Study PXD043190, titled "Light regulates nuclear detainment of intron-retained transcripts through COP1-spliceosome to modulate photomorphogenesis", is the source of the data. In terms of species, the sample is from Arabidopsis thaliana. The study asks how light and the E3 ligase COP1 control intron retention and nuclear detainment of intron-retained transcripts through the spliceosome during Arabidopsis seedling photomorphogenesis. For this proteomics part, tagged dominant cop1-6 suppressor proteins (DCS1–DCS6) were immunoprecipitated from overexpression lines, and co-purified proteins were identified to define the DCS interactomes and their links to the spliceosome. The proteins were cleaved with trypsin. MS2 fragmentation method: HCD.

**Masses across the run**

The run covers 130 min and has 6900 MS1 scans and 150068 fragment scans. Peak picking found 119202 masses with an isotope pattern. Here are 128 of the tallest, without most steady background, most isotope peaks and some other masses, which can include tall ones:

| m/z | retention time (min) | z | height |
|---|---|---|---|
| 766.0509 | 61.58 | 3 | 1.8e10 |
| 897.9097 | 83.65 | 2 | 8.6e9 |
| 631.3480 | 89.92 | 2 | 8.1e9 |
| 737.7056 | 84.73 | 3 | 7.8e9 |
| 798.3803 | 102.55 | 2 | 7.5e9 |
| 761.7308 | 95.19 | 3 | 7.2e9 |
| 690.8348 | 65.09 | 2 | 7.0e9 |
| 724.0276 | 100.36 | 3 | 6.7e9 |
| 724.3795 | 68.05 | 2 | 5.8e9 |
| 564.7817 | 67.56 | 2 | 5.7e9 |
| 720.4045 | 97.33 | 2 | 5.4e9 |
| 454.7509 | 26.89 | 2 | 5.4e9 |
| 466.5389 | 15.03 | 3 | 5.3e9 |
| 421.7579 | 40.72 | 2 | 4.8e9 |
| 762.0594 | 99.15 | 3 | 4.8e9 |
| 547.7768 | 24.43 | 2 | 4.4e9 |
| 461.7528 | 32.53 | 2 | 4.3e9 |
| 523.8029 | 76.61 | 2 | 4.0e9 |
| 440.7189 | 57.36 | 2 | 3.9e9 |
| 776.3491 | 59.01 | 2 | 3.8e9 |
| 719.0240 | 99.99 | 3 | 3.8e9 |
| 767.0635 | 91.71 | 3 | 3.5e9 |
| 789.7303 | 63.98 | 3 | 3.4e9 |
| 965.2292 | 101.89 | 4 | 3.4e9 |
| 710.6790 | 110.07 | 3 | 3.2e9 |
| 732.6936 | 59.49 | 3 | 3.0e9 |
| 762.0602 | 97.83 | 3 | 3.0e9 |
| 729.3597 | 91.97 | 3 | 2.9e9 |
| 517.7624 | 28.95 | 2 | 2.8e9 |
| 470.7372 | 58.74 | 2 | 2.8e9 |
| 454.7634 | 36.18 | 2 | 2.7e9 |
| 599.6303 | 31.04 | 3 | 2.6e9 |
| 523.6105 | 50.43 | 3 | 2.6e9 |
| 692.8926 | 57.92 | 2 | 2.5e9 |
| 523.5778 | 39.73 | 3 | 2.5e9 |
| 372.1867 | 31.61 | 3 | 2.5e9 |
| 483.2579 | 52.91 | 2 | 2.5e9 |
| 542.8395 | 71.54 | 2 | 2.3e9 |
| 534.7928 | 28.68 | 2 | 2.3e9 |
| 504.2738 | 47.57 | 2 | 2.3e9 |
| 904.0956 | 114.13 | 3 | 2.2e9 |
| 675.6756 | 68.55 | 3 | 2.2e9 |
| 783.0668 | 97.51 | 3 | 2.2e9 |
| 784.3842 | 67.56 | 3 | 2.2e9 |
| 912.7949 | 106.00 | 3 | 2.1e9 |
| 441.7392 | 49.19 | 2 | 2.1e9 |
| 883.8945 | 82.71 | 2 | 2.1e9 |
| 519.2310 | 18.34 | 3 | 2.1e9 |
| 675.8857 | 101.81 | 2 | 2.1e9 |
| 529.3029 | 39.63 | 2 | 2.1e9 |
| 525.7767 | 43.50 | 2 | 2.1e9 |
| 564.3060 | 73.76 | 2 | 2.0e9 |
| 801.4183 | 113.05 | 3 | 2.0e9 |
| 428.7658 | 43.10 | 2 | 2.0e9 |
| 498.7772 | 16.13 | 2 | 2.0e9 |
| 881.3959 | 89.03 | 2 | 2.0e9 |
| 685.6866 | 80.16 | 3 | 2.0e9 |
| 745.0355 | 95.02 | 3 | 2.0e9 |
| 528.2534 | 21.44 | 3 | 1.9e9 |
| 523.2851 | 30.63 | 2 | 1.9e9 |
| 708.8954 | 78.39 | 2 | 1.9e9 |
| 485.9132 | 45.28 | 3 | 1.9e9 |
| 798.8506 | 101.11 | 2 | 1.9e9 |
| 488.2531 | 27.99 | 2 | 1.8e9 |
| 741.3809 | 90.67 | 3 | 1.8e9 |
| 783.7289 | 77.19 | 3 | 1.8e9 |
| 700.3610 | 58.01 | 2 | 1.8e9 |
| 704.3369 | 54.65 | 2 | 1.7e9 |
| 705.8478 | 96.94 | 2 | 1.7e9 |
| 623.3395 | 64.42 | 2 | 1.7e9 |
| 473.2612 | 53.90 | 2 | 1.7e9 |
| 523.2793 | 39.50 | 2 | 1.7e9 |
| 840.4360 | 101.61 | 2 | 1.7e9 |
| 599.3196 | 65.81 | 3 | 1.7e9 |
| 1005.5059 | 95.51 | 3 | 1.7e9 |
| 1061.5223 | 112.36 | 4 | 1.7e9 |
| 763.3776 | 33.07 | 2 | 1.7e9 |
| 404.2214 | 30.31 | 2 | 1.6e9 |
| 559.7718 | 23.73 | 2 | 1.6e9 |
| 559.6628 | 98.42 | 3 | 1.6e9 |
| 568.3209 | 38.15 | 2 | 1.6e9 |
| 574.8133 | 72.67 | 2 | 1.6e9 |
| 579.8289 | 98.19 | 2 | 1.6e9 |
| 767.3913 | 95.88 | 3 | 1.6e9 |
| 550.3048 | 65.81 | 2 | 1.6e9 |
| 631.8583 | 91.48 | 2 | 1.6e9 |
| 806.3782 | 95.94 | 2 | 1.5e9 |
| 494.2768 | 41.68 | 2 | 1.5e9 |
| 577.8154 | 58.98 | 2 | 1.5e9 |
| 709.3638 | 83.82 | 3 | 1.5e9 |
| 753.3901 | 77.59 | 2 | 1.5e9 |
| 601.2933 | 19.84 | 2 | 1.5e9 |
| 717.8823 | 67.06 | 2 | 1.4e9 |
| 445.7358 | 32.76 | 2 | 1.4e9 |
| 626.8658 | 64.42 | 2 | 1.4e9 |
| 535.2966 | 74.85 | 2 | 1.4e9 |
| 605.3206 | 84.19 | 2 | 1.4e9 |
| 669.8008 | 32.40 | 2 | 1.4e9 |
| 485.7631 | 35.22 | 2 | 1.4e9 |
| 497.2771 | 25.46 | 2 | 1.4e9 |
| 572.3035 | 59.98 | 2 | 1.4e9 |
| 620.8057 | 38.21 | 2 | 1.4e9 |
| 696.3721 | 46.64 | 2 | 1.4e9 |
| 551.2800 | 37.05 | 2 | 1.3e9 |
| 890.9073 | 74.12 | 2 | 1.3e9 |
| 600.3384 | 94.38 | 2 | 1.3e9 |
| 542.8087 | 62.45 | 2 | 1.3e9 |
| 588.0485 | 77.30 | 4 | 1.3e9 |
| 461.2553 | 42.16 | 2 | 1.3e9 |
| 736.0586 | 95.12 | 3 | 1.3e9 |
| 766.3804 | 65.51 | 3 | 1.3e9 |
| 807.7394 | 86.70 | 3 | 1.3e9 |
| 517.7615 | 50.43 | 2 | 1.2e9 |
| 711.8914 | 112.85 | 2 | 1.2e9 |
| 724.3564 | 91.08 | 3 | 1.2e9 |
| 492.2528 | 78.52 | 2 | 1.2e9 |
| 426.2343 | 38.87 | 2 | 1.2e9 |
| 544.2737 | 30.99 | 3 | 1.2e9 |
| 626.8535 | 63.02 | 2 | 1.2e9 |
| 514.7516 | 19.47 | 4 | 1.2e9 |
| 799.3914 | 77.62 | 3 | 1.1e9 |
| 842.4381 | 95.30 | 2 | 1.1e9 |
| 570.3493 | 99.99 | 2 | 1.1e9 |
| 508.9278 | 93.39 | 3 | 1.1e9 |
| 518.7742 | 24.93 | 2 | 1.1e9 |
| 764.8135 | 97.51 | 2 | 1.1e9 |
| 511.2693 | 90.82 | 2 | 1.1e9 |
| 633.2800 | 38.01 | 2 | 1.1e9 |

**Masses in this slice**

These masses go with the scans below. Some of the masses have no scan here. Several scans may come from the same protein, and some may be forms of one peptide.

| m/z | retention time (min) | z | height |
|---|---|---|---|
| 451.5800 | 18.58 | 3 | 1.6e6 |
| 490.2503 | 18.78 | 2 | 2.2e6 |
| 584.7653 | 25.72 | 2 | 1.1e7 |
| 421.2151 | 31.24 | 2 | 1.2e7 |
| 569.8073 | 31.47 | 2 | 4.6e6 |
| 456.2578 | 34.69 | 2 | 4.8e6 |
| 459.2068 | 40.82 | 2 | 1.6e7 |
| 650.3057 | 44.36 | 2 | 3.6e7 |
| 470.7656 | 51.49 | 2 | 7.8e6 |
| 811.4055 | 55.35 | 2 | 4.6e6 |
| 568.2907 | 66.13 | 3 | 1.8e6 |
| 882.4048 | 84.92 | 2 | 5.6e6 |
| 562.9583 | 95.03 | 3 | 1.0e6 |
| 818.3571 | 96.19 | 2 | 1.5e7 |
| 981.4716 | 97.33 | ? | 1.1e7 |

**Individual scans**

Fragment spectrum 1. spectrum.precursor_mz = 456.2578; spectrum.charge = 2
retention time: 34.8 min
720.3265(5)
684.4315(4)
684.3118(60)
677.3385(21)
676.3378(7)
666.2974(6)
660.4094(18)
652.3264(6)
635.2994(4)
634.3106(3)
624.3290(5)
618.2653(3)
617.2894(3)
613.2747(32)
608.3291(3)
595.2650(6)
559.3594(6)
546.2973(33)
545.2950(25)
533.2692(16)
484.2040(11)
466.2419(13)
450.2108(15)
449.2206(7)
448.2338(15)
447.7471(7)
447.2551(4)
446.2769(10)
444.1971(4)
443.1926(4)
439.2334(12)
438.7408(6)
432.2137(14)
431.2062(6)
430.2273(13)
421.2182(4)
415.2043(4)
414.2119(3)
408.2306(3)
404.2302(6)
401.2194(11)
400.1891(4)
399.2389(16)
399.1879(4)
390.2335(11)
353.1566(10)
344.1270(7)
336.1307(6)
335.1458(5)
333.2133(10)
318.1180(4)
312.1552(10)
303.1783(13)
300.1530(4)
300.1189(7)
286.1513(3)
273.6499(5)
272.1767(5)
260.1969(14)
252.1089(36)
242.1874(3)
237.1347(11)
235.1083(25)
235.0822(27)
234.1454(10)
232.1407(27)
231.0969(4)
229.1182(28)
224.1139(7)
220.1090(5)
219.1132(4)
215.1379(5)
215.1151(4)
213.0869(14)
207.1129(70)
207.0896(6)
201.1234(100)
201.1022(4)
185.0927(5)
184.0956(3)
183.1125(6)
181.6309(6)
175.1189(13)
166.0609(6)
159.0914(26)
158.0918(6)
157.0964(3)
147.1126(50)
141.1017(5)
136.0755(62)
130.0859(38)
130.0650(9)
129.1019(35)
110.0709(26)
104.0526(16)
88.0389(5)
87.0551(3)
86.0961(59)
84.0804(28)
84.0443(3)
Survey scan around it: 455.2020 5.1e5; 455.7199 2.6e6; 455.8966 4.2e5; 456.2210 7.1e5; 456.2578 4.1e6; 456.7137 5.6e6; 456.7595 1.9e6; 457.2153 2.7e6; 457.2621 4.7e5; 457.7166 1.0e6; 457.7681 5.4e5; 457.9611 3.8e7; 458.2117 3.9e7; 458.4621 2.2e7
Fragment assignments:
| m/z | ion |
|---|---|
| 147.1126 | y1 |
| 260.1969 | y2 |
| 446.2769 | y3 |
| 559.3594 | y4 |
| 660.4094 | y5 |
| 399.2389 | y6²⁺ |
| 252.1089 | b2 |
| 353.1566 | b3 |
| 466.2419 | b4 |
| 652.3264 | b5 |
| 129.1019 | y1-H2O |
| 130.0859 | y1-NH3 |
| 242.1874 | y2-H2O |
| 390.2335 | y6-H2O²⁺ |
| 235.0822 | b2-NH3 |
| 335.1458 | b3-H2O |
| 336.1307 | b3-NH3 |
| 448.2338 | b4-H2O |
| 449.2206 | b4-NH3 |
| 634.3106 | b5-H2O |
| 635.2994 | b5-NH3 |
| 87.0551 | a1 |
| 224.1139 | a2 |
| 624.3290 | a5 |
| 447.2551 | p-H2O²⁺ |
| 447.7471 | p-NH3²⁺ |
| 401.2194 | internal TLW |
| 84.0804 | immonium K-NH3 |
| 86.0961 | immonium L/I |
| 110.0709 | immonium H |
| 159.0914 | immonium W |
Proposed peptide: NHTLWLK - 0.99

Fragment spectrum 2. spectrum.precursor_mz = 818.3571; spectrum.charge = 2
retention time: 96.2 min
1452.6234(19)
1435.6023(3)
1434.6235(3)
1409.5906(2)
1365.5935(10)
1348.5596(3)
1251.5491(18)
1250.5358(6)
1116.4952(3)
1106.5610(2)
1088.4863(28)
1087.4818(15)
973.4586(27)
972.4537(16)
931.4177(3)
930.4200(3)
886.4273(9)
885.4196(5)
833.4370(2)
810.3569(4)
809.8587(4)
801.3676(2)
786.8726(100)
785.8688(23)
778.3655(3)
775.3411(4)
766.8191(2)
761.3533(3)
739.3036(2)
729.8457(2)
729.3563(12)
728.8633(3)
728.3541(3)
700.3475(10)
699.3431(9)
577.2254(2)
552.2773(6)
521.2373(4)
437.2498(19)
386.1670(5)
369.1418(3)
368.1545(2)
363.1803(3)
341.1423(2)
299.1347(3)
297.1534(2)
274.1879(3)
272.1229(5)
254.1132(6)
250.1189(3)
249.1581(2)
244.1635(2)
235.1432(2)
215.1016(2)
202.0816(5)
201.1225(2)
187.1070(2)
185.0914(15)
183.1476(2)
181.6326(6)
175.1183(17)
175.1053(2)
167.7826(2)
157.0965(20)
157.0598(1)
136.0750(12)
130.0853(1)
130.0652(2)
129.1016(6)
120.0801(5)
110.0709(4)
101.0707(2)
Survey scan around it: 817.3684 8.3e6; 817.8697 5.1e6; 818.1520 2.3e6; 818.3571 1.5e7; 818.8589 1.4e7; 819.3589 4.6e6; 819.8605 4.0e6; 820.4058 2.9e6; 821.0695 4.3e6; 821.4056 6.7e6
Fragment assignments:
| m/z | ion |
|---|---|
| 175.1183 | y1 |
| 274.1879 | y2 |
| 437.2498 | y3 |
| 552.2773 | y4 |
| 699.3431 | y5 |
| 885.4196 | y6 |
| 972.4537 | y7 |
| 1087.4818 | y8 |
| 1250.5358 | y9 |
| 185.0914 | b2 |
| 272.1229 | b3 |
| 386.1670 | b4 |
| 254.1132 | b3-H2O |
| 368.1545 | b4-H2O |
| 369.1418 | b4-NH3 |
| 157.0965 | a2 |
| 299.1347 | internal PSN |
| 577.2254 | internal PSNYD |
| 120.0801 | immonium F |
| 136.0750 | immonium Y |
Proposed peptide: SPSNYDSWFDYVR - 0.99

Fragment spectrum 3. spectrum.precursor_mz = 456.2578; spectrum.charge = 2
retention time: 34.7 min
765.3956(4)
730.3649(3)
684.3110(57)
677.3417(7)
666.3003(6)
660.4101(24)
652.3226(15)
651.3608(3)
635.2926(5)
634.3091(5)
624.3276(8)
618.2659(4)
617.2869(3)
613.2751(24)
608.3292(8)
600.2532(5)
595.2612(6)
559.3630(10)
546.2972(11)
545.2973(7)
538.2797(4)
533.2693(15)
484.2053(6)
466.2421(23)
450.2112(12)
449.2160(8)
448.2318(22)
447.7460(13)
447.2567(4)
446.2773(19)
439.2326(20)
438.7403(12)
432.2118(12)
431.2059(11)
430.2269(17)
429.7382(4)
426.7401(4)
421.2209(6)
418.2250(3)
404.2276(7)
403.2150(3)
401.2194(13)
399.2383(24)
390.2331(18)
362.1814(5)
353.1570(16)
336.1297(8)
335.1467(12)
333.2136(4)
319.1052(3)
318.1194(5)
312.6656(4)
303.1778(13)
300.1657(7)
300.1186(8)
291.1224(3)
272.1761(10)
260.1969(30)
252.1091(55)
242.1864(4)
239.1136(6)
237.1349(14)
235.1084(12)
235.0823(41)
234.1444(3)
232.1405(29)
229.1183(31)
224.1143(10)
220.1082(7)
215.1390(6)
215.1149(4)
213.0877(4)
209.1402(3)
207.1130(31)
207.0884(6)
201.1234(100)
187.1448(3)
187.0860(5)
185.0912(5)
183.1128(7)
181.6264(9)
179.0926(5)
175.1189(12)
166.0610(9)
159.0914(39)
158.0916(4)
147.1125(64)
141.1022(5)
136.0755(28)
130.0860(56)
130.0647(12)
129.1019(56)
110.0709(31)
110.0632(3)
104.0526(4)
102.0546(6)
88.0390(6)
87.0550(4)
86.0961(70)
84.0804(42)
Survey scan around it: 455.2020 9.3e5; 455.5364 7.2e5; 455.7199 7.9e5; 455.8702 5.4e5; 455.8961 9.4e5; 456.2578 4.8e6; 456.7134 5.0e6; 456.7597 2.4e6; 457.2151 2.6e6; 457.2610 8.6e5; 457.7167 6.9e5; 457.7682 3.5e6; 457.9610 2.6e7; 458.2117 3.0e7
The same precursor as scan 1 and at about the same time. The peaks in common include that scan's b4, b5, y1, y2, y3, y4, y5 and y6²⁺.
Fragment assignments:
| m/z | ion |
|---|---|
| 147.1125 | y1 |
| 260.1969 | y2 |
| 446.2773 | y3 |
| 559.3630 | y4 |
| 660.4101 | y5 |
| 399.2383 | y6²⁺ |
| 252.1091 | b2 |
| 353.1570 | b3 |
| 466.2421 | b4 |
| 652.3226 | b5 |
| 129.1019 | y1-H2O |
| 130.0860 | y1-NH3 |
| 242.1864 | y2-H2O |
| 390.2331 | y6-H2O²⁺ |
| 235.0823 | b2-NH3 |
| 335.1467 | b3-H2O |
| 336.1297 | b3-NH3 |
| 448.2318 | b4-H2O |
| 449.2160 | b4-NH3 |
| 634.3091 | b5-H2O |
| 635.2926 | b5-NH3 |
| 87.0550 | a1 |
| 224.1143 | a2 |
| 624.3276 | a5 |
| 447.2567 | p-H2O²⁺ |
| 447.7460 | p-NH3²⁺ |
| 187.1448 | internal TL-CO |
| 215.1390 | internal TL |
| 239.1136 | internal HT |
| 401.2194 | internal TLW |
| 538.2797 | internal HTLW |
| 84.0804 | immonium K-NH3 |
| 86.0961 | immonium L/I |
| 110.0709 | immonium H |
| 159.0914 | immonium W |
Proposed peptide: NHTLWLK - 0.99

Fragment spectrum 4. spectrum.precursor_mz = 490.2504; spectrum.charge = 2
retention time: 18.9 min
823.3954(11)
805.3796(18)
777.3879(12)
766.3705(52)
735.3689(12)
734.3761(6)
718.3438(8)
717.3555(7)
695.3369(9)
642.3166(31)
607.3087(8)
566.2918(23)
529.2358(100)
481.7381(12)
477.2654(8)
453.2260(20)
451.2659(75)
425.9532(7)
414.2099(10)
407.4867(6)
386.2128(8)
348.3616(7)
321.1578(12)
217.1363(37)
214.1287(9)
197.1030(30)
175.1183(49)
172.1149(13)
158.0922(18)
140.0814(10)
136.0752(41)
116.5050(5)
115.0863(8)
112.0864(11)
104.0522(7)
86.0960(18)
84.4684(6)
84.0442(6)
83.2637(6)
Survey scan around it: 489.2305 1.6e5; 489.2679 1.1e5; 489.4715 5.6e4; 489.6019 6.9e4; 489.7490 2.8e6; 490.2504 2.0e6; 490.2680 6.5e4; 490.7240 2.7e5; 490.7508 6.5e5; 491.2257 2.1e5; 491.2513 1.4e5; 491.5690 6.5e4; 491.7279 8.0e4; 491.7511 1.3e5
Fragment assignments:
| m/z | ion |
|---|---|
| 175.1183 | y1 |
| 451.2659 | y3 |
| 566.2918 | y4 |
| 695.3369 | y5 |
| 766.3705 | y6 |
| 214.1287 | b2 |
| 414.2099 | b4 |
| 529.2358 | b5 |
| 642.3166 | b6 |
| 805.3796 | b7 |
| 158.0922 | y1-NH3 |
| 321.1578 | y2-NH3 |
| 453.2260 | y7-NH3²⁺ |
| 197.1030 | b2-NH3 |
| 386.2128 | a4 |
| 777.3879 | a7 |
| 481.7381 | p-NH3²⁺ |
| 84.0442 | immonium E-H2O |
| 86.0960 | immonium L/I |
| 112.0864 | immonium R-NH3 |
| 136.0752 | immonium Y |
Proposed peptide: GRAEDLYR - 0.99

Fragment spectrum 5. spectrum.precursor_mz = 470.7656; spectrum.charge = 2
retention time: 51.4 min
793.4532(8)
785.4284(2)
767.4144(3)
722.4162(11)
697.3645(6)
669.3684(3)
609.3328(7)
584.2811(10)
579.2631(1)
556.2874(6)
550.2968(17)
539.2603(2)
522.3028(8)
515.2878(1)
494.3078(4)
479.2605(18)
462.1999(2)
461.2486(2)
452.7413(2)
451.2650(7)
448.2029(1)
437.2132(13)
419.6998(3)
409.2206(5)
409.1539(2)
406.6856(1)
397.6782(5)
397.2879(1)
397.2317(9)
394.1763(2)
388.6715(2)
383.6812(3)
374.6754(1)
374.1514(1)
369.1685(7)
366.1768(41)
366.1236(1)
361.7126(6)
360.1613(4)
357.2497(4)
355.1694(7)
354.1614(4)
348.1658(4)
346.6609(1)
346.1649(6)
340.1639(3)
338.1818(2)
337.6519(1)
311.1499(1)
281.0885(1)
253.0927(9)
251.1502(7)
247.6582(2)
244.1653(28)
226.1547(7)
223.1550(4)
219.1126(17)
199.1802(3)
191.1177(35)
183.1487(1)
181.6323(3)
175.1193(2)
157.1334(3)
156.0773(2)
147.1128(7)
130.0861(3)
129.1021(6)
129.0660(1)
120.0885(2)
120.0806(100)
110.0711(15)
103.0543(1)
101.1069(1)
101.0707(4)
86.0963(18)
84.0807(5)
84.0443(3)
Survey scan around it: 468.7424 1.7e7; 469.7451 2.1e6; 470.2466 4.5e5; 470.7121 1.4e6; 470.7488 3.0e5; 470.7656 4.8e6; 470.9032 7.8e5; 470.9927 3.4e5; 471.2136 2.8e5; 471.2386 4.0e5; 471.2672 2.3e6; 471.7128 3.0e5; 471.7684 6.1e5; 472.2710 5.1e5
Fragment assignments:
| m/z | ion |
|---|---|
| 147.1128 | y1 |
| 244.1653 | y2 |
| 357.2497 | y3 |
| 494.3078 | y4 |
| 247.6582 | y4²⁺ |
| 609.3328 | y5 |
| 722.4162 | y6 |
| 361.7126 | y6²⁺ |
| 793.4532 | y7 |
| 397.2317 | y7²⁺ |
| 219.1126 | b2 |
| 584.2811 | b5 |
| 697.3645 | b6 |
| 129.1021 | y1-H2O |
| 130.0861 | y1-NH3 |
| 226.1547 | y2-H2O |
| 191.1177 | a2 |
| 556.2874 | a5 |
| 669.3684 | a6 |
| 223.1550 | internal HI-CO |
| 251.1502 | internal HI |
| 253.0927 | internal DH |
| 366.1768 | internal LDH |
| 437.2132 | internal ALDH |
| 479.2605 | internal LDHI |
| 84.0807 | immonium K-NH3 |
| 86.0963 | immonium L/I |
| 101.1069 | immonium K |
| 110.0711 | immonium H |
| 120.0806 | immonium F |
Proposed peptide: FALDHIPK - 0.99

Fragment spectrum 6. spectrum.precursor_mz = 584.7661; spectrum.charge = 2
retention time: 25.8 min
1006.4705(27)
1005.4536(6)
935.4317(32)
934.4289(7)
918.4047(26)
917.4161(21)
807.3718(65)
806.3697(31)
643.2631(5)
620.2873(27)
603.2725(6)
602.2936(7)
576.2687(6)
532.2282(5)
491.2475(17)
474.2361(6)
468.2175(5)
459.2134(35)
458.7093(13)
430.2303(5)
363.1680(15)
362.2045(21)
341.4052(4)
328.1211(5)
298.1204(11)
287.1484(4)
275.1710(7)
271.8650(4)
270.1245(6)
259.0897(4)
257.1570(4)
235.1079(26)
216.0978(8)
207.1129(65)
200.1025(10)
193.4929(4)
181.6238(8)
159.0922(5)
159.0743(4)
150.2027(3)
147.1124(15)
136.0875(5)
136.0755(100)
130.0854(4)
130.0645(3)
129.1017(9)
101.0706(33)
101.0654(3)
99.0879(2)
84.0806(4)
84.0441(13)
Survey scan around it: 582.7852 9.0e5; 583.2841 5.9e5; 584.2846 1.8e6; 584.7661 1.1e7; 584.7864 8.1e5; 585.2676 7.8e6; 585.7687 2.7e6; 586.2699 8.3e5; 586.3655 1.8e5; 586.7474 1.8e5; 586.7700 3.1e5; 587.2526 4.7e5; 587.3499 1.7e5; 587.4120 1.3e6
Fragment assignments:
| m/z | ion |
|---|---|
| 147.1124 | y1 |
| 275.1710 | y2 |
| 362.2045 | y3 |
| 491.2475 | y4 |
| 620.2873 | y5 |
| 806.3697 | y6 |
| 934.4289 | y7 |
| 1005.4536 | y8 |
| 235.1079 | b2 |
| 363.1680 | b3 |
| 129.1017 | y1-H2O |
| 130.0854 | y1-NH3 |
| 603.2725 | y5-NH3 |
| 458.7093 | y7-H2O²⁺ |
| 532.2282 | b4-NH3 |
| 207.1129 | a2 |
| 200.1025 | internal AQ |
| 216.0978 | internal SQ |
| 84.0441 | immonium E-H2O |
| 84.0806 | immonium K-NH3 |
| 101.0706 | immonium Q |
| 136.0755 | immonium Y |
| 159.0922 | immonium W |
Proposed peptide: YAQWEESQK - 0.99

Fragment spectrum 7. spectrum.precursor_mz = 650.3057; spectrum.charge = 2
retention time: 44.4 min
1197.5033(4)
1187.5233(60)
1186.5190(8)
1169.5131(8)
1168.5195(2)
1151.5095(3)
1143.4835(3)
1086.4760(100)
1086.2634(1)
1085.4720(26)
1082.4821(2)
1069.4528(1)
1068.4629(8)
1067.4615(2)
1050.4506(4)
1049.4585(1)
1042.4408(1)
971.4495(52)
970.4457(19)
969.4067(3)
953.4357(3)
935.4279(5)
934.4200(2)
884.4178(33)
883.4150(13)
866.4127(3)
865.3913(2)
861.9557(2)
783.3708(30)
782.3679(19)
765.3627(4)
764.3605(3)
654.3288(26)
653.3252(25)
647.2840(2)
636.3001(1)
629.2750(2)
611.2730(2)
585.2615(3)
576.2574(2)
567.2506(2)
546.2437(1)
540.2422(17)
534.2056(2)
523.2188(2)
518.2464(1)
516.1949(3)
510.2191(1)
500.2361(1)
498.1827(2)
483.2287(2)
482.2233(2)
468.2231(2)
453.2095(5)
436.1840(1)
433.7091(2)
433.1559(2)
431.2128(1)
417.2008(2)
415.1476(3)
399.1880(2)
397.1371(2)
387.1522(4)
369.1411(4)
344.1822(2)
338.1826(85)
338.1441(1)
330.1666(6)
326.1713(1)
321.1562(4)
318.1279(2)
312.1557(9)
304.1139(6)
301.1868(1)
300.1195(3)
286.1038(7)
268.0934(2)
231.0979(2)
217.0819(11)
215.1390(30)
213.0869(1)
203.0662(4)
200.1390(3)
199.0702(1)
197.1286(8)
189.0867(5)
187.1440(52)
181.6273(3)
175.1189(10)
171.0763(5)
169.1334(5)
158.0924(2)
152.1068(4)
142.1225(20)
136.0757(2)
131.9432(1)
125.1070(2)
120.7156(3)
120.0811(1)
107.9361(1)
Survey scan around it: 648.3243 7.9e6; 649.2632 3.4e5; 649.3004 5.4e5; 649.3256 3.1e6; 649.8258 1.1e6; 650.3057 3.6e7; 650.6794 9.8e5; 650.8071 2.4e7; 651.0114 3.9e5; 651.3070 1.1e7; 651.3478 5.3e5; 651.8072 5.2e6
Fragment assignments:
| m/z | ion |
|---|---|
| 175.1189 | y1 |
| 338.1826 | y2 |
| 453.2095 | y3 |
| 540.2422 | y4 |
| 653.3252 | y5 |
| 782.3679 | y6 |
| 883.4150 | y7 |
| 970.4457 | y8 |
| 1085.4720 | y9 |
| 1186.5190 | y10 |
| 215.1390 | b2 |
| 330.1666 | b3 |
| 417.2008 | b4 |
| 518.2464 | b5 |
| 647.2840 | b6 |
| 158.0924 | y1-NH3 |
| 321.1562 | y2-NH3 |
| 436.1840 | y3-NH3 |
| 523.2188 | y4-NH3 |
| 636.3001 | y5-NH3 |
| 764.3605 | y6-H2O |
| 1067.4615 | y9-H2O |
| 1168.5195 | y10-H2O |
| 197.1286 | b2-H2O |
| 312.1557 | b3-H2O |
| 399.1880 | b4-H2O |
| 500.2361 | b5-H2O |
| 629.2750 | b6-H2O |
| 187.1440 | a2 |
| 171.0763 | internal ST-H2O |
| 189.0867 | internal ST |
| 199.0702 | internal TD-H2O |
| 203.0662 | internal DS |
| 213.0869 | internal TE-H2O |
| 217.0819 | internal TD |
| 231.0979 | internal TE |
| 286.1038 | internal TDS-H2O |
| 300.1195 | internal STE-H2O |
| 304.1139 | internal TDS |
| 318.1279 | internal STE |
| 326.1713 | internal TEL-H2O |
| 344.1822 | internal TEL |
| 431.2128 | internal STEL |
| 433.1559 | internal DSTE |
| 136.0757 | immonium Y |
Proposed peptide: ITDSTELSDYR - 0.99

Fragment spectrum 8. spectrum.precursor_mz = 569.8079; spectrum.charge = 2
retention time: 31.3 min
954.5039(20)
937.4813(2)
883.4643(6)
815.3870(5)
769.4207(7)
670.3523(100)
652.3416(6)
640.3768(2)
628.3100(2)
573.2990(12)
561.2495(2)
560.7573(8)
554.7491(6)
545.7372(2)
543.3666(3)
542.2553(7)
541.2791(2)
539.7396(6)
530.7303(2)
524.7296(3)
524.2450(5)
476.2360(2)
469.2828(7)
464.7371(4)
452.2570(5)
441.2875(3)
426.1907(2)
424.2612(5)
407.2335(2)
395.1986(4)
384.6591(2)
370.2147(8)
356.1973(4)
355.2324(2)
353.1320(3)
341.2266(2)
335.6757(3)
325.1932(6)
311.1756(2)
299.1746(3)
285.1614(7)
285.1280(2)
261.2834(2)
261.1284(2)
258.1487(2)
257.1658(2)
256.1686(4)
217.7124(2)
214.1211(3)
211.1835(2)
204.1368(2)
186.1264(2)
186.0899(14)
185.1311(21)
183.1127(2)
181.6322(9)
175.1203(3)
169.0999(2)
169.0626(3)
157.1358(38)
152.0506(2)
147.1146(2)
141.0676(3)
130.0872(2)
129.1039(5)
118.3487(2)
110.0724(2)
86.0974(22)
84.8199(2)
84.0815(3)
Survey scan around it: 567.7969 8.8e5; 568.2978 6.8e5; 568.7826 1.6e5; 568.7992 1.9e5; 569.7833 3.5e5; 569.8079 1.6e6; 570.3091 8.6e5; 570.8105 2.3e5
Fragment assignments:
| m/z | ion |
|---|---|
| 147.1146 | y1 |
| 476.2360 | y4 |
| 573.2990 | y5 |
| 670.3523 | y6 |
| 335.6757 | y6²⁺ |
| 769.4207 | y7 |
| 883.4643 | y8 |
| 954.5039 | y9 |
| 185.1311 | b2 |
| 256.1686 | b3 |
| 370.2147 | b4 |
| 469.2828 | b5 |
| 129.1039 | y1-H2O |
| 130.0872 | y1-NH3 |
| 258.1487 | y2-H2O |
| 652.3416 | y6-H2O |
| 937.4813 | y9-NH3 |
| 452.2570 | b5-NH3 |
| 157.1358 | a2 |
| 441.2875 | a5 |
| 169.0999 | internal PA |
| 186.0899 | internal AN |
| 186.1264 | internal NV-CO |
| 214.1211 | internal NV |
| 285.1614 | internal ANV |
| 299.1746 | internal IAN |
| 311.1756 | internal NVP |
| 395.1986 | internal PPAE |
| 524.2450 | internal PPAEE |
| 84.0815 | immonium K-NH3 |
| 86.0974 | immonium L/I |
Proposed peptide: AIANVPPAEEK - 0.99

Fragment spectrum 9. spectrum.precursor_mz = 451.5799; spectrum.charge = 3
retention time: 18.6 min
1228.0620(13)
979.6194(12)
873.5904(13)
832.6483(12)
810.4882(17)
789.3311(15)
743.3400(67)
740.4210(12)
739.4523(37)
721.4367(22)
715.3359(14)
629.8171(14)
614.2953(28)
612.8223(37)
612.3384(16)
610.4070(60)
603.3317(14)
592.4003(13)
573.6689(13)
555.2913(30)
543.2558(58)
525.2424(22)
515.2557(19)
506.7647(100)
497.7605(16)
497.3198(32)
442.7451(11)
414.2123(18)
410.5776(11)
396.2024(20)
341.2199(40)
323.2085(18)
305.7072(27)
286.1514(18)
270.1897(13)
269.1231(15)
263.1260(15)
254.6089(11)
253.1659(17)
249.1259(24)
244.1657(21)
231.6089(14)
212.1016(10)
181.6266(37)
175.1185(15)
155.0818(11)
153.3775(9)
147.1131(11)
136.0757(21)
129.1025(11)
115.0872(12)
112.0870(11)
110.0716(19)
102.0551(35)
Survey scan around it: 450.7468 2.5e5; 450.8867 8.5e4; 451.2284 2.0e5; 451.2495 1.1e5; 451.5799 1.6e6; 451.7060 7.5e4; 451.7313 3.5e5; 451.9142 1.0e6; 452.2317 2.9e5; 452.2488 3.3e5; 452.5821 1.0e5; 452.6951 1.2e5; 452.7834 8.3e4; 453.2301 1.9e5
Fragment assignments:
| m/z | ion |
|---|---|
| 147.1131 | y1 |
| 244.1657 | y2 |
| 341.2199 | y3 |
| 497.3198 | y4 |
| 610.4070 | y5 |
| 305.7072 | y5²⁺ |
| 739.4523 | y6 |
| 810.4882 | y7 |
| 286.1514 | b2 |
| 414.2123 | b3 |
| 543.2558 | b4 |
| 614.2953 | b5 |
| 743.3400 | b6 |
| 506.7647 | b8²⁺ |
| 555.2913 | b9²⁺ |
| 129.1025 | y1-H2O |
| 323.2085 | y3-H2O |
| 721.4367 | y6-H2O |
| 269.1231 | b2-NH3 |
| 396.2024 | b3-H2O |
| 525.2424 | b4-H2O |
| 263.1260 | b4-H2O²⁺ |
| 497.7605 | b8-H2O²⁺ |
| 102.0551 | a1 |
| 715.3359 | a6 |
| 112.0870 | immonium R-NH3 |
Proposed peptide: ERQEAEIRPPK - 0.99

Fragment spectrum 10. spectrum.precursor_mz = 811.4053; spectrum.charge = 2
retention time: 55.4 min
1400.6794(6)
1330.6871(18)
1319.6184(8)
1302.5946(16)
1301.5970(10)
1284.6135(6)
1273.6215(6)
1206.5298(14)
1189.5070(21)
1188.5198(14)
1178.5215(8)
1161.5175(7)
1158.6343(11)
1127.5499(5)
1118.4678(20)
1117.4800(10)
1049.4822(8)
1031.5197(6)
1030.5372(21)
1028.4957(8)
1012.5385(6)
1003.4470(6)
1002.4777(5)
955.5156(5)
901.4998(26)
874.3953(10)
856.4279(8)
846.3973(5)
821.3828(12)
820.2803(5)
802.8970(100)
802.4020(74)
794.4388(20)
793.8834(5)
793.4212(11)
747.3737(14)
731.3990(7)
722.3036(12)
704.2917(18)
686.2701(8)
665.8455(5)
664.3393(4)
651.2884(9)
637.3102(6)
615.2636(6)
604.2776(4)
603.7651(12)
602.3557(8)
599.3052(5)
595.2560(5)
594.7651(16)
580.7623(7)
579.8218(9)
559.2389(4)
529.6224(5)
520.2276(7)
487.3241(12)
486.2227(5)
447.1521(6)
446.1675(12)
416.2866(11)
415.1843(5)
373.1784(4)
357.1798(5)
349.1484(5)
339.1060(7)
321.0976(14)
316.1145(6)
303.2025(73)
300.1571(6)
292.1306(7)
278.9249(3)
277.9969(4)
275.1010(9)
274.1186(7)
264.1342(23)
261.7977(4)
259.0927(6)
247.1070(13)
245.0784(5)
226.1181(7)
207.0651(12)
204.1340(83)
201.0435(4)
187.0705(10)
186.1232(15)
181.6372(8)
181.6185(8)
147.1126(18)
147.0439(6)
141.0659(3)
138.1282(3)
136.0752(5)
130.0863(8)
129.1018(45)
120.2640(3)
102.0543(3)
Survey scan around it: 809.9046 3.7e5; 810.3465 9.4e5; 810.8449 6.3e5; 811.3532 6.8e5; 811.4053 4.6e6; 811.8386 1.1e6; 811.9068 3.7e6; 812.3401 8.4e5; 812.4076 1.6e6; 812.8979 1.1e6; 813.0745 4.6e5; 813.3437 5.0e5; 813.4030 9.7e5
Fragment assignments:
| m/z | ion |
|---|---|
| 147.1126 | y1 |
| 204.1340 | y2 |
| 303.2025 | y3 |
| 416.2866 | y4 |
| 487.3241 | y5 |
| 602.3557 | y6 |
| 731.3990 | y7 |
| 901.4998 | y9 |
| 1030.5372 | y10 |
| 1158.6343 | y11 |
| 579.8218 | y11²⁺ |
| 1330.6871 | y13 |
| 665.8455 | y13²⁺ |
| 747.3737 | y14²⁺ |
| 292.1306 | b2 |
| 349.1484 | b3 |
| 1206.5298 | b11 |
| 603.7651 | b11²⁺ |
| 1319.6184 | b12 |
| 129.1018 | y1-H2O |
| 130.0863 | y1-NH3 |
| 186.1232 | y2-H2O |
| 1012.5385 | y10-H2O |
| 274.1186 | b2-H2O |
| 275.1010 | b2-NH3 |
| 446.1675 | b4-H2O |
| 447.1521 | b4-NH3 |
| 704.2917 | b6-NH3 |
| 874.3953 | b8-NH3 |
| 1003.4470 | b9-NH3 |
| 1117.4800 | b10-H2O |
| 1118.4678 | b10-NH3 |
| 559.2389 | b10-H2O²⁺ |
| 1188.5198 | b11-H2O |
| 1189.5070 | b11-NH3 |
| 594.7651 | b11-H2O²⁺ |
| 595.2560 | b11-NH3²⁺ |
| 1301.5970 | b12-H2O |
| 1302.5946 | b12-NH3 |
| 1400.6794 | b13-H2O |
| 264.1342 | a2 |
| 802.4020 | p-H2O²⁺ |
| 802.8970 | p-NH3²⁺ |
| 187.0705 | internal EG |
| 245.0784 | internal ED |
| 300.1571 | internal EGI |
| 316.1145 | internal EDA |
| 415.1843 | internal GIED |
| 102.0543 | immonium E |
| 136.0752 | immonium Y |
Proposed peptide: QYGDKEGIEDAIVGK - 0.99

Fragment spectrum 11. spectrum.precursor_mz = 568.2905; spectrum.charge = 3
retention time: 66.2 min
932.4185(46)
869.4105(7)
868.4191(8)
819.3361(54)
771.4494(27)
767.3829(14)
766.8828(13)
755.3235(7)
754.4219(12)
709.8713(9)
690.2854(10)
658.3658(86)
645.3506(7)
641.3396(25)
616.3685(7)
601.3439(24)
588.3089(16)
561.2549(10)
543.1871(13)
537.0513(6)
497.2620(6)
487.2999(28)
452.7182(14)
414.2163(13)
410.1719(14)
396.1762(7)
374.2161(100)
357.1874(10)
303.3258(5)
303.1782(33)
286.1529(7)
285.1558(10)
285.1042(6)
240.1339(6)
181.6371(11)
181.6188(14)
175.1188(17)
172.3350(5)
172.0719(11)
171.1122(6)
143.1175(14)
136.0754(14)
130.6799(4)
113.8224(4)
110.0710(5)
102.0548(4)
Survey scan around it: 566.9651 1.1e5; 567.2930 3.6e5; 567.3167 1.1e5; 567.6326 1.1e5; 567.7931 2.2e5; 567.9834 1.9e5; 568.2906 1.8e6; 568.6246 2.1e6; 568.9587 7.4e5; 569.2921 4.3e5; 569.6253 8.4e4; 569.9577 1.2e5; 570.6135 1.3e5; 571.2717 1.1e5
Fragment assignments:
| m/z | ion |
|---|---|
| 175.1188 | y1 |
| 303.1782 | y3 |
| 374.2161 | y4 |
| 487.2999 | y5 |
| 601.3439 | y6 |
| 658.3658 | y7 |
| 771.4494 | y8 |
| 414.2163 | b3 |
| 561.2549 | b4 |
| 819.3361 | b6 |
| 410.1719 | b6²⁺ |
| 932.4185 | b7 |
| 286.1529 | y3-NH3 |
| 357.1874 | y4-NH3 |
| 641.3396 | y7-NH3 |
| 754.4219 | y8-NH3 |
| 868.4191 | b7-CH4SO |
| 143.1175 | internal LG-CO |
| 171.1122 | internal LG |
| 172.0719 | internal GN |
| 285.1042 | internal HM(+15.99) |
| 285.1558 | internal LGN |
| 543.1871 | internal HM(+15.99)EE |
| 102.0548 | immonium E |
| 110.0710 | immonium H |
| 136.0754 | immonium Y |
Proposed peptide: YIHM(+15.99)EEILGNIAGAR - 0.99

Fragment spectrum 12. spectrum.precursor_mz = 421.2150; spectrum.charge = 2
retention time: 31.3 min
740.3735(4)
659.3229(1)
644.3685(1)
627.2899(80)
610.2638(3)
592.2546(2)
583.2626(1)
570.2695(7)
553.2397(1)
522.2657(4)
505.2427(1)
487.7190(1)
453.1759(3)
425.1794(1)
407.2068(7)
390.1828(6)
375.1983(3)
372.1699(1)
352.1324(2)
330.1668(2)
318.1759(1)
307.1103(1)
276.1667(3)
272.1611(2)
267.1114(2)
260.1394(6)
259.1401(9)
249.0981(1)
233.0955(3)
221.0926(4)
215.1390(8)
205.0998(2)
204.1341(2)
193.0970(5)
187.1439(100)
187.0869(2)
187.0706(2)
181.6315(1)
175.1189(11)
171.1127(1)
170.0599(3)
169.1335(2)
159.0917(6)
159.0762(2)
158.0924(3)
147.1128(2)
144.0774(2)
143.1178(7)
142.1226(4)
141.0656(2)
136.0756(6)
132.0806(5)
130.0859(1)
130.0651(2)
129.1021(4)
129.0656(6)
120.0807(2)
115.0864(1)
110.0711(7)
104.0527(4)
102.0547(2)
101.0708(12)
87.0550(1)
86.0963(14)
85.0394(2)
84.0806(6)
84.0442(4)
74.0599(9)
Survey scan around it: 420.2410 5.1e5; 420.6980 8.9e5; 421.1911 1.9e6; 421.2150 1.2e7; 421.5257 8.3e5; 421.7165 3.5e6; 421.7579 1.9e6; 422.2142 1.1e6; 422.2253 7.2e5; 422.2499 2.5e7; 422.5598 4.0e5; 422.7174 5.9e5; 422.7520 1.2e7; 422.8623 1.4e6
Fragment assignments:
| m/z | ion |
|---|---|
| 175.1189 | y1 |
| 276.1667 | y2 |
| 407.2068 | y3 |
| 570.2695 | y4 |
| 627.2899 | y5 |
| 740.3735 | y6 |
| 215.1390 | b2 |
| 272.1611 | b3 |
| 158.0924 | y1-NH3 |
| 259.1401 | y2-NH3 |
| 390.1828 | y3-NH3 |
| 553.2397 | y4-NH3 |
| 610.2638 | y5-NH3 |
| 74.0599 | a1 |
| 187.1439 | a2 |
| 143.1178 | internal LG-CO |
| 171.1127 | internal LG |
| 193.0970 | internal GY-CO |
| 205.0998 | internal MT-CO |
| 221.0926 | internal GY |
| 233.0955 | internal MT |
| 352.1324 | internal GYM |
| 86.0963 | immonium L/I |
| 104.0527 | immonium M |
| 136.0756 | immonium Y |
Proposed peptide: TLGYMTR - 0.99

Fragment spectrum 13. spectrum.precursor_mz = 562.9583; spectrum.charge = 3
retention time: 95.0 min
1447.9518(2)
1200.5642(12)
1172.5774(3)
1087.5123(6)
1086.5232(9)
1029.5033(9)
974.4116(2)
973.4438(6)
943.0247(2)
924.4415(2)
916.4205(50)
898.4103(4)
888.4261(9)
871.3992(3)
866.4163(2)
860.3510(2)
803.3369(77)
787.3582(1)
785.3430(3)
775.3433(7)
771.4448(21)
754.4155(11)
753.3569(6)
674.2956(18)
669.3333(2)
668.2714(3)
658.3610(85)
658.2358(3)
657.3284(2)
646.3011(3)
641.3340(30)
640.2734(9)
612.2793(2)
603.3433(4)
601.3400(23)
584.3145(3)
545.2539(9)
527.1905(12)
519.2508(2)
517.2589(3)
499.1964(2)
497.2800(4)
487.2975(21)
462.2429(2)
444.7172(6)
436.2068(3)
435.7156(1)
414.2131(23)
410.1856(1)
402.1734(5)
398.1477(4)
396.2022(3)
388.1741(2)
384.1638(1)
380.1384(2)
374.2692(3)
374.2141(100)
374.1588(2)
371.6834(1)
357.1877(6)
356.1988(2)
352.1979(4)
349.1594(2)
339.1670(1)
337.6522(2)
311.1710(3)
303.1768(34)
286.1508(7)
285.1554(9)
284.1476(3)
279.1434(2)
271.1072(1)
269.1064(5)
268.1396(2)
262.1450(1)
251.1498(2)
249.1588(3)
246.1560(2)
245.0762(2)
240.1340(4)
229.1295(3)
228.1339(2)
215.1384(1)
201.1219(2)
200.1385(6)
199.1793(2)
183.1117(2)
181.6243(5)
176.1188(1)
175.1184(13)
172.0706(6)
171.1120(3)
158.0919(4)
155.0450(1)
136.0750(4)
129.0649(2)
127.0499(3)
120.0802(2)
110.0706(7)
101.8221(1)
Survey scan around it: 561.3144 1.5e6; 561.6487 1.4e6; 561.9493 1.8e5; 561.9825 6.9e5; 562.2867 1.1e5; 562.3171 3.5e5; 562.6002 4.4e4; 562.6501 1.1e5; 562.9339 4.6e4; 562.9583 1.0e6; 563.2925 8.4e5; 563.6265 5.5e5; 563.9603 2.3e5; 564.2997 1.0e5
Relative to scan 11, the neutral mass is about 16.00 Da lighter. Recurring here: that scan's b3, y1, y3, y4, y5, y6, y7 and y8. Shifted by that mass, divided by the ion's charge: that scan's b4 to 545.2539, b6 to 803.3369, b6²⁺ to 402.1734, b7 to 916.4205.
Fragment assignments:
| m/z | ion |
|---|---|
| 175.1184 | y1 |
| 246.1560 | y2 |
| 303.1768 | y3 |
| 374.2141 | y4 |
| 487.2975 | y5 |
| 601.3400 | y6 |
| 658.3610 | y7 |
| 771.4448 | y8 |
| 414.2131 | b3 |
| 545.2539 | b4 |
| 674.2956 | b5 |
| 337.6522 | b5²⁺ |
| 803.3369 | b6 |
| 402.1734 | b6²⁺ |
| 916.4205 | b7 |
| 1029.5033 | b8 |
| 1086.5232 | b9 |
| 1200.5642 | b10 |
| 657.3284 | b11²⁺ |
| 158.0919 | y1-NH3 |
| 229.1295 | y2-NH3 |
| 286.1508 | y3-NH3 |
| 357.1877 | y4-NH3 |
| 584.3145 | y6-NH3 |
| 641.3340 | y7-NH3 |
| 754.4155 | y8-NH3 |
| 396.2022 | b3-H2O |
| 898.4103 | b7-H2O |
| 249.1588 | a2 |
| 517.2589 | a4 |
| 646.3011 | a5 |
| 775.3433 | a6 |
| 888.4261 | a7 |
| 1172.5774 | a10 |
| 129.0649 | internal AG |
| 171.1120 | internal LG |
| 172.0706 | internal GN |
| 200.1385 | internal NI-CO |
| 228.1339 | internal NI |
| 251.1498 | internal IH |
| 269.1064 | internal HM |
| 285.1554 | internal LGN |
| 380.1384 | internal HME-H2O |
| 398.1477 | internal HME |
| 527.1905 | internal HMEE |
| 110.0706 | immonium H |
| 136.0750 | immonium Y |
Proposed peptide: YIHMEEILGNIAGAR - 0.99

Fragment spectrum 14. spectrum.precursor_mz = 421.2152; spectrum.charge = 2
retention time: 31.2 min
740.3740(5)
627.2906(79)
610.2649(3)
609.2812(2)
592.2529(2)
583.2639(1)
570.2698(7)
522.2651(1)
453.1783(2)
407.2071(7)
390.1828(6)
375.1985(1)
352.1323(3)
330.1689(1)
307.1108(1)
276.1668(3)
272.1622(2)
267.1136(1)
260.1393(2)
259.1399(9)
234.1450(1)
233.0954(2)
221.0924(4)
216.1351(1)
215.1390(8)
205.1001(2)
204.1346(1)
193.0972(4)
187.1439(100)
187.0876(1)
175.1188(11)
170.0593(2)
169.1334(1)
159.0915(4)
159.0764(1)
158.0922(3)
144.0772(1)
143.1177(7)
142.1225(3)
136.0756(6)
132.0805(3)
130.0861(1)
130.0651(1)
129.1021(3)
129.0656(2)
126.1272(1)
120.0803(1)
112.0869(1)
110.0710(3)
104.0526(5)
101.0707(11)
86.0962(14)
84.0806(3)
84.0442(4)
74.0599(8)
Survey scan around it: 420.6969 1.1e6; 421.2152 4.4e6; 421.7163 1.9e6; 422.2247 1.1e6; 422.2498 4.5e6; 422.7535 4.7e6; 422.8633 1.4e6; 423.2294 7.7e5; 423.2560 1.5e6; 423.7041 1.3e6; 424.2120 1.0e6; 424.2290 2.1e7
The same precursor as scan 12 and at about the same time. The peaks in common include that scan's b2, b3, y1, y2, y3, y4, y5 and y6.
Fragment assignments:
| m/z | ion |
|---|---|
| 175.1188 | y1 |
| 276.1668 | y2 |
| 407.2071 | y3 |
| 570.2698 | y4 |
| 627.2906 | y5 |
| 740.3740 | y6 |
| 215.1390 | b2 |
| 272.1622 | b3 |
| 158.0922 | y1-NH3 |
| 259.1399 | y2-NH3 |
| 390.1828 | y3-NH3 |
| 609.2812 | y5-H2O |
| 610.2649 | y5-NH3 |
| 74.0599 | a1 |
| 187.1439 | a2 |
| 193.0972 | internal GY-CO |
| 205.1001 | internal MT-CO |
| 221.0924 | internal GY |
| 233.0954 | internal MT |
| 352.1323 | internal GYM |
| 453.1783 | internal GYMT |
| 86.0962 | immonium L/I |
| 104.0526 | immonium M |
| 112.0869 | immonium R-NH3 |
| 136.0756 | immonium Y |
Proposed peptide: TLGYMTR - 0.99

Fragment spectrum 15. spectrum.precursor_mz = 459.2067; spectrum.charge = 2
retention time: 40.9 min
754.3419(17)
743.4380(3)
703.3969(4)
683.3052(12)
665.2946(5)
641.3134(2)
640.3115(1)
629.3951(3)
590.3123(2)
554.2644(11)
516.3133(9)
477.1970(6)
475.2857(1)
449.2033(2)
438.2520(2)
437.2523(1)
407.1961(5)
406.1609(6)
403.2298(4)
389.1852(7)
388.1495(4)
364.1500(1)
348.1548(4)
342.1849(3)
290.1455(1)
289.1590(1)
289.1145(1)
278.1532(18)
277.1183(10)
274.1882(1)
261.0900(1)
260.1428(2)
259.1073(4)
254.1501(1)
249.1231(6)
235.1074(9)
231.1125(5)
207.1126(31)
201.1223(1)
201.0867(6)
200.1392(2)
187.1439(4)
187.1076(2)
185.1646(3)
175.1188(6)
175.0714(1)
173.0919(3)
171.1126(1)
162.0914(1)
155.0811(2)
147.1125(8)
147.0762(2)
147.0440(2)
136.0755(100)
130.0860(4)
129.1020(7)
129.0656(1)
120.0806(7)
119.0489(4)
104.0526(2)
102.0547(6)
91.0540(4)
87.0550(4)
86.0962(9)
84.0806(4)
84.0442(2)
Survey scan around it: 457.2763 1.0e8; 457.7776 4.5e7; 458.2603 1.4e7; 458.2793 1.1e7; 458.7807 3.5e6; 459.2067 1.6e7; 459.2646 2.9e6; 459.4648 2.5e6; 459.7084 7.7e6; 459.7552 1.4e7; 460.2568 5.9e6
Fragment assignments:
| m/z | ion |
|---|---|
| 147.1125 | y1 |
| 278.1532 | y2 |
| 407.1961 | y3 |
| 554.2644 | y4 |
| 683.3052 | y5 |
| 754.3419 | y6 |
| 235.1074 | b2 |
| 364.1500 | b3 |
| 129.1020 | y1-H2O |
| 130.0860 | y1-NH3 |
| 260.1428 | y2-H2O |
| 389.1852 | y3-H2O |
| 665.2946 | y5-H2O |
| 207.1126 | a2 |
| 173.0919 | internal AE-CO |
| 201.0867 | internal AE |
| 249.1231 | internal EF-CO |
| 259.1073 | internal EF-H2O |
| 261.0900 | internal EM |
| 277.1183 | internal EF |
| 348.1548 | internal AEF |
| 388.1495 | internal EFE-H2O |
| 406.1609 | internal EFE |
| 477.1970 | internal AEFE |
| 84.0442 | immonium E-H2O |
| 84.0806 | immonium K-NH3 |
| 102.0547 | immonium E |
| 104.0526 | immonium M |
| 120.0806 | immonium F |
| 136.0755 | immonium Y |
Proposed peptide: YAEFEMK - 0.99

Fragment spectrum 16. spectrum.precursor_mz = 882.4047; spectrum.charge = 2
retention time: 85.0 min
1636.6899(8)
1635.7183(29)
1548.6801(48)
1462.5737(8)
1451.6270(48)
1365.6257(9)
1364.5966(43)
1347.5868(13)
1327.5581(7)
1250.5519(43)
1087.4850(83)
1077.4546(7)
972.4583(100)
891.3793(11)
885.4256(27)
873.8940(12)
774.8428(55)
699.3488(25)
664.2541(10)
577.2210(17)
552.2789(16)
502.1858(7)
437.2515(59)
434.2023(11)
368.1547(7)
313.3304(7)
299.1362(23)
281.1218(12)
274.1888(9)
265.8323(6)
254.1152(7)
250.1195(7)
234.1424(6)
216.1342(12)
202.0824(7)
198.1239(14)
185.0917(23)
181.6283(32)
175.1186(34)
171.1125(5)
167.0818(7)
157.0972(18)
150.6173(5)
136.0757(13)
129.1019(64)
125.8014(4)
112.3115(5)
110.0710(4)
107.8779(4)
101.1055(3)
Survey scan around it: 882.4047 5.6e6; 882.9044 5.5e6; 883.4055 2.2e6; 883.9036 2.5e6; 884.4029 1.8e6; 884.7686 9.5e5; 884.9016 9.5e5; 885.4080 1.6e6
Relative to scan 2, the neutral mass is about 128.10 Da heavier. Recurring here: that scan's y2, y3, y4, y5, y6, y7, y8 and y9.
Fragment assignments:
| m/z | ion |
|---|---|
| 175.1186 | y1 |
| 274.1888 | y2 |
| 437.2515 | y3 |
| 552.2789 | y4 |
| 699.3488 | y5 |
| 885.4256 | y6 |
| 972.4583 | y7 |
| 1087.4850 | y8 |
| 1250.5519 | y9 |
| 1364.5966 | y10 |
| 1451.6270 | y11 |
| 1548.6801 | y12 |
| 774.8428 | y12²⁺ |
| 1635.7183 | y13 |
| 216.1342 | b2 |
| 1327.5581 | b11 |
| 198.1239 | b2-H2O |
| 101.1055 | a1 |
| 873.8940 | p-NH3²⁺ |
| 157.0972 | internal SP-CO |
| 167.0818 | internal SP-H2O |
| 185.0917 | internal SP |
| 202.0824 | internal SN |
| 299.1362 | internal PSN |
| 664.2541 | internal PSNYDS |
| 136.0757 | immonium Y |
Proposed peptide: KSPSNYDSWFDYVR - 0.99

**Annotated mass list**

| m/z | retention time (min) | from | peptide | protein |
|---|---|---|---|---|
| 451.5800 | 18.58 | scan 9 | ERQEAEIRPPK | Cell cycle control crn (Crooked neck) protein-like (Q8GTX9) |
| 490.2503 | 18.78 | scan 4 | GRAEDLYR | Cell cycle control crn (Crooked neck) protein-like (Q8GTX9) |
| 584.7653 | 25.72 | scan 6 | YAQWEESQK | Cell cycle control crn (Crooked neck) protein-like (Q8GTX9) |
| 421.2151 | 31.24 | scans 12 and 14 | TLGYMTR | Cell cycle control crn (Crooked neck) protein-like (Q8GTX9) |
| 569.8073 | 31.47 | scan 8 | AIANVPPAEEK | Cell cycle control crn (Crooked neck) protein-like (Q8GTX9) |
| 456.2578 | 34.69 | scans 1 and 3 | NHTLWLK | Cell cycle control crn (Crooked neck) protein-like (Q8GTX9) |
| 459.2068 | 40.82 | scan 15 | YAEFEMK | Cell cycle control crn (Crooked neck) protein-like (Q8GTX9) |
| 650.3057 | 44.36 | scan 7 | ITDSTELSDYR | Cell cycle control crn (Crooked neck) protein-like (Q8GTX9) |
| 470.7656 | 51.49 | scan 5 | FALDHIPK | Cell cycle control crn (Crooked neck) protein-like (Q8GTX9) |
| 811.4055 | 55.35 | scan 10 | QYGDKEGIEDAIVGK | Cell cycle control crn (Crooked neck) protein-like (Q8GTX9) |
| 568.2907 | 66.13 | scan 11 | YIHM(+15.99)EEILGNIAGAR | Cell cycle control crn (Crooked neck) protein-like (Q8GTX9) |
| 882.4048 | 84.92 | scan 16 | KSPSNYDSWFDYVR | Cell cycle control crn (Crooked neck) protein-like (Q8GTX9) |
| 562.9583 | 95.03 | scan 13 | YIHMEEILGNIAGAR | Cell cycle control crn (Crooked neck) protein-like (Q8GTX9) |
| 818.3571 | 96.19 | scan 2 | SPSNYDSWFDYVR | Cell cycle control crn (Crooked neck) protein-like (Q8GTX9) |
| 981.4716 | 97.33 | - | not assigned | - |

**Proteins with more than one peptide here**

- Scans 1, 2, 3, 4, 5, 6, 7, 8, 9, 10, 11, 12, 13, 14, 15 and 16: 13 peptides of Cell cycle control crn (Crooked neck) protein-like (Q8GTX9). These scans cover residues 11-17, 51-61, 64-74, 98-106, 125-138, 166-180, 288-303, 311-325, 336-349 and 367-377 of its 705 residues.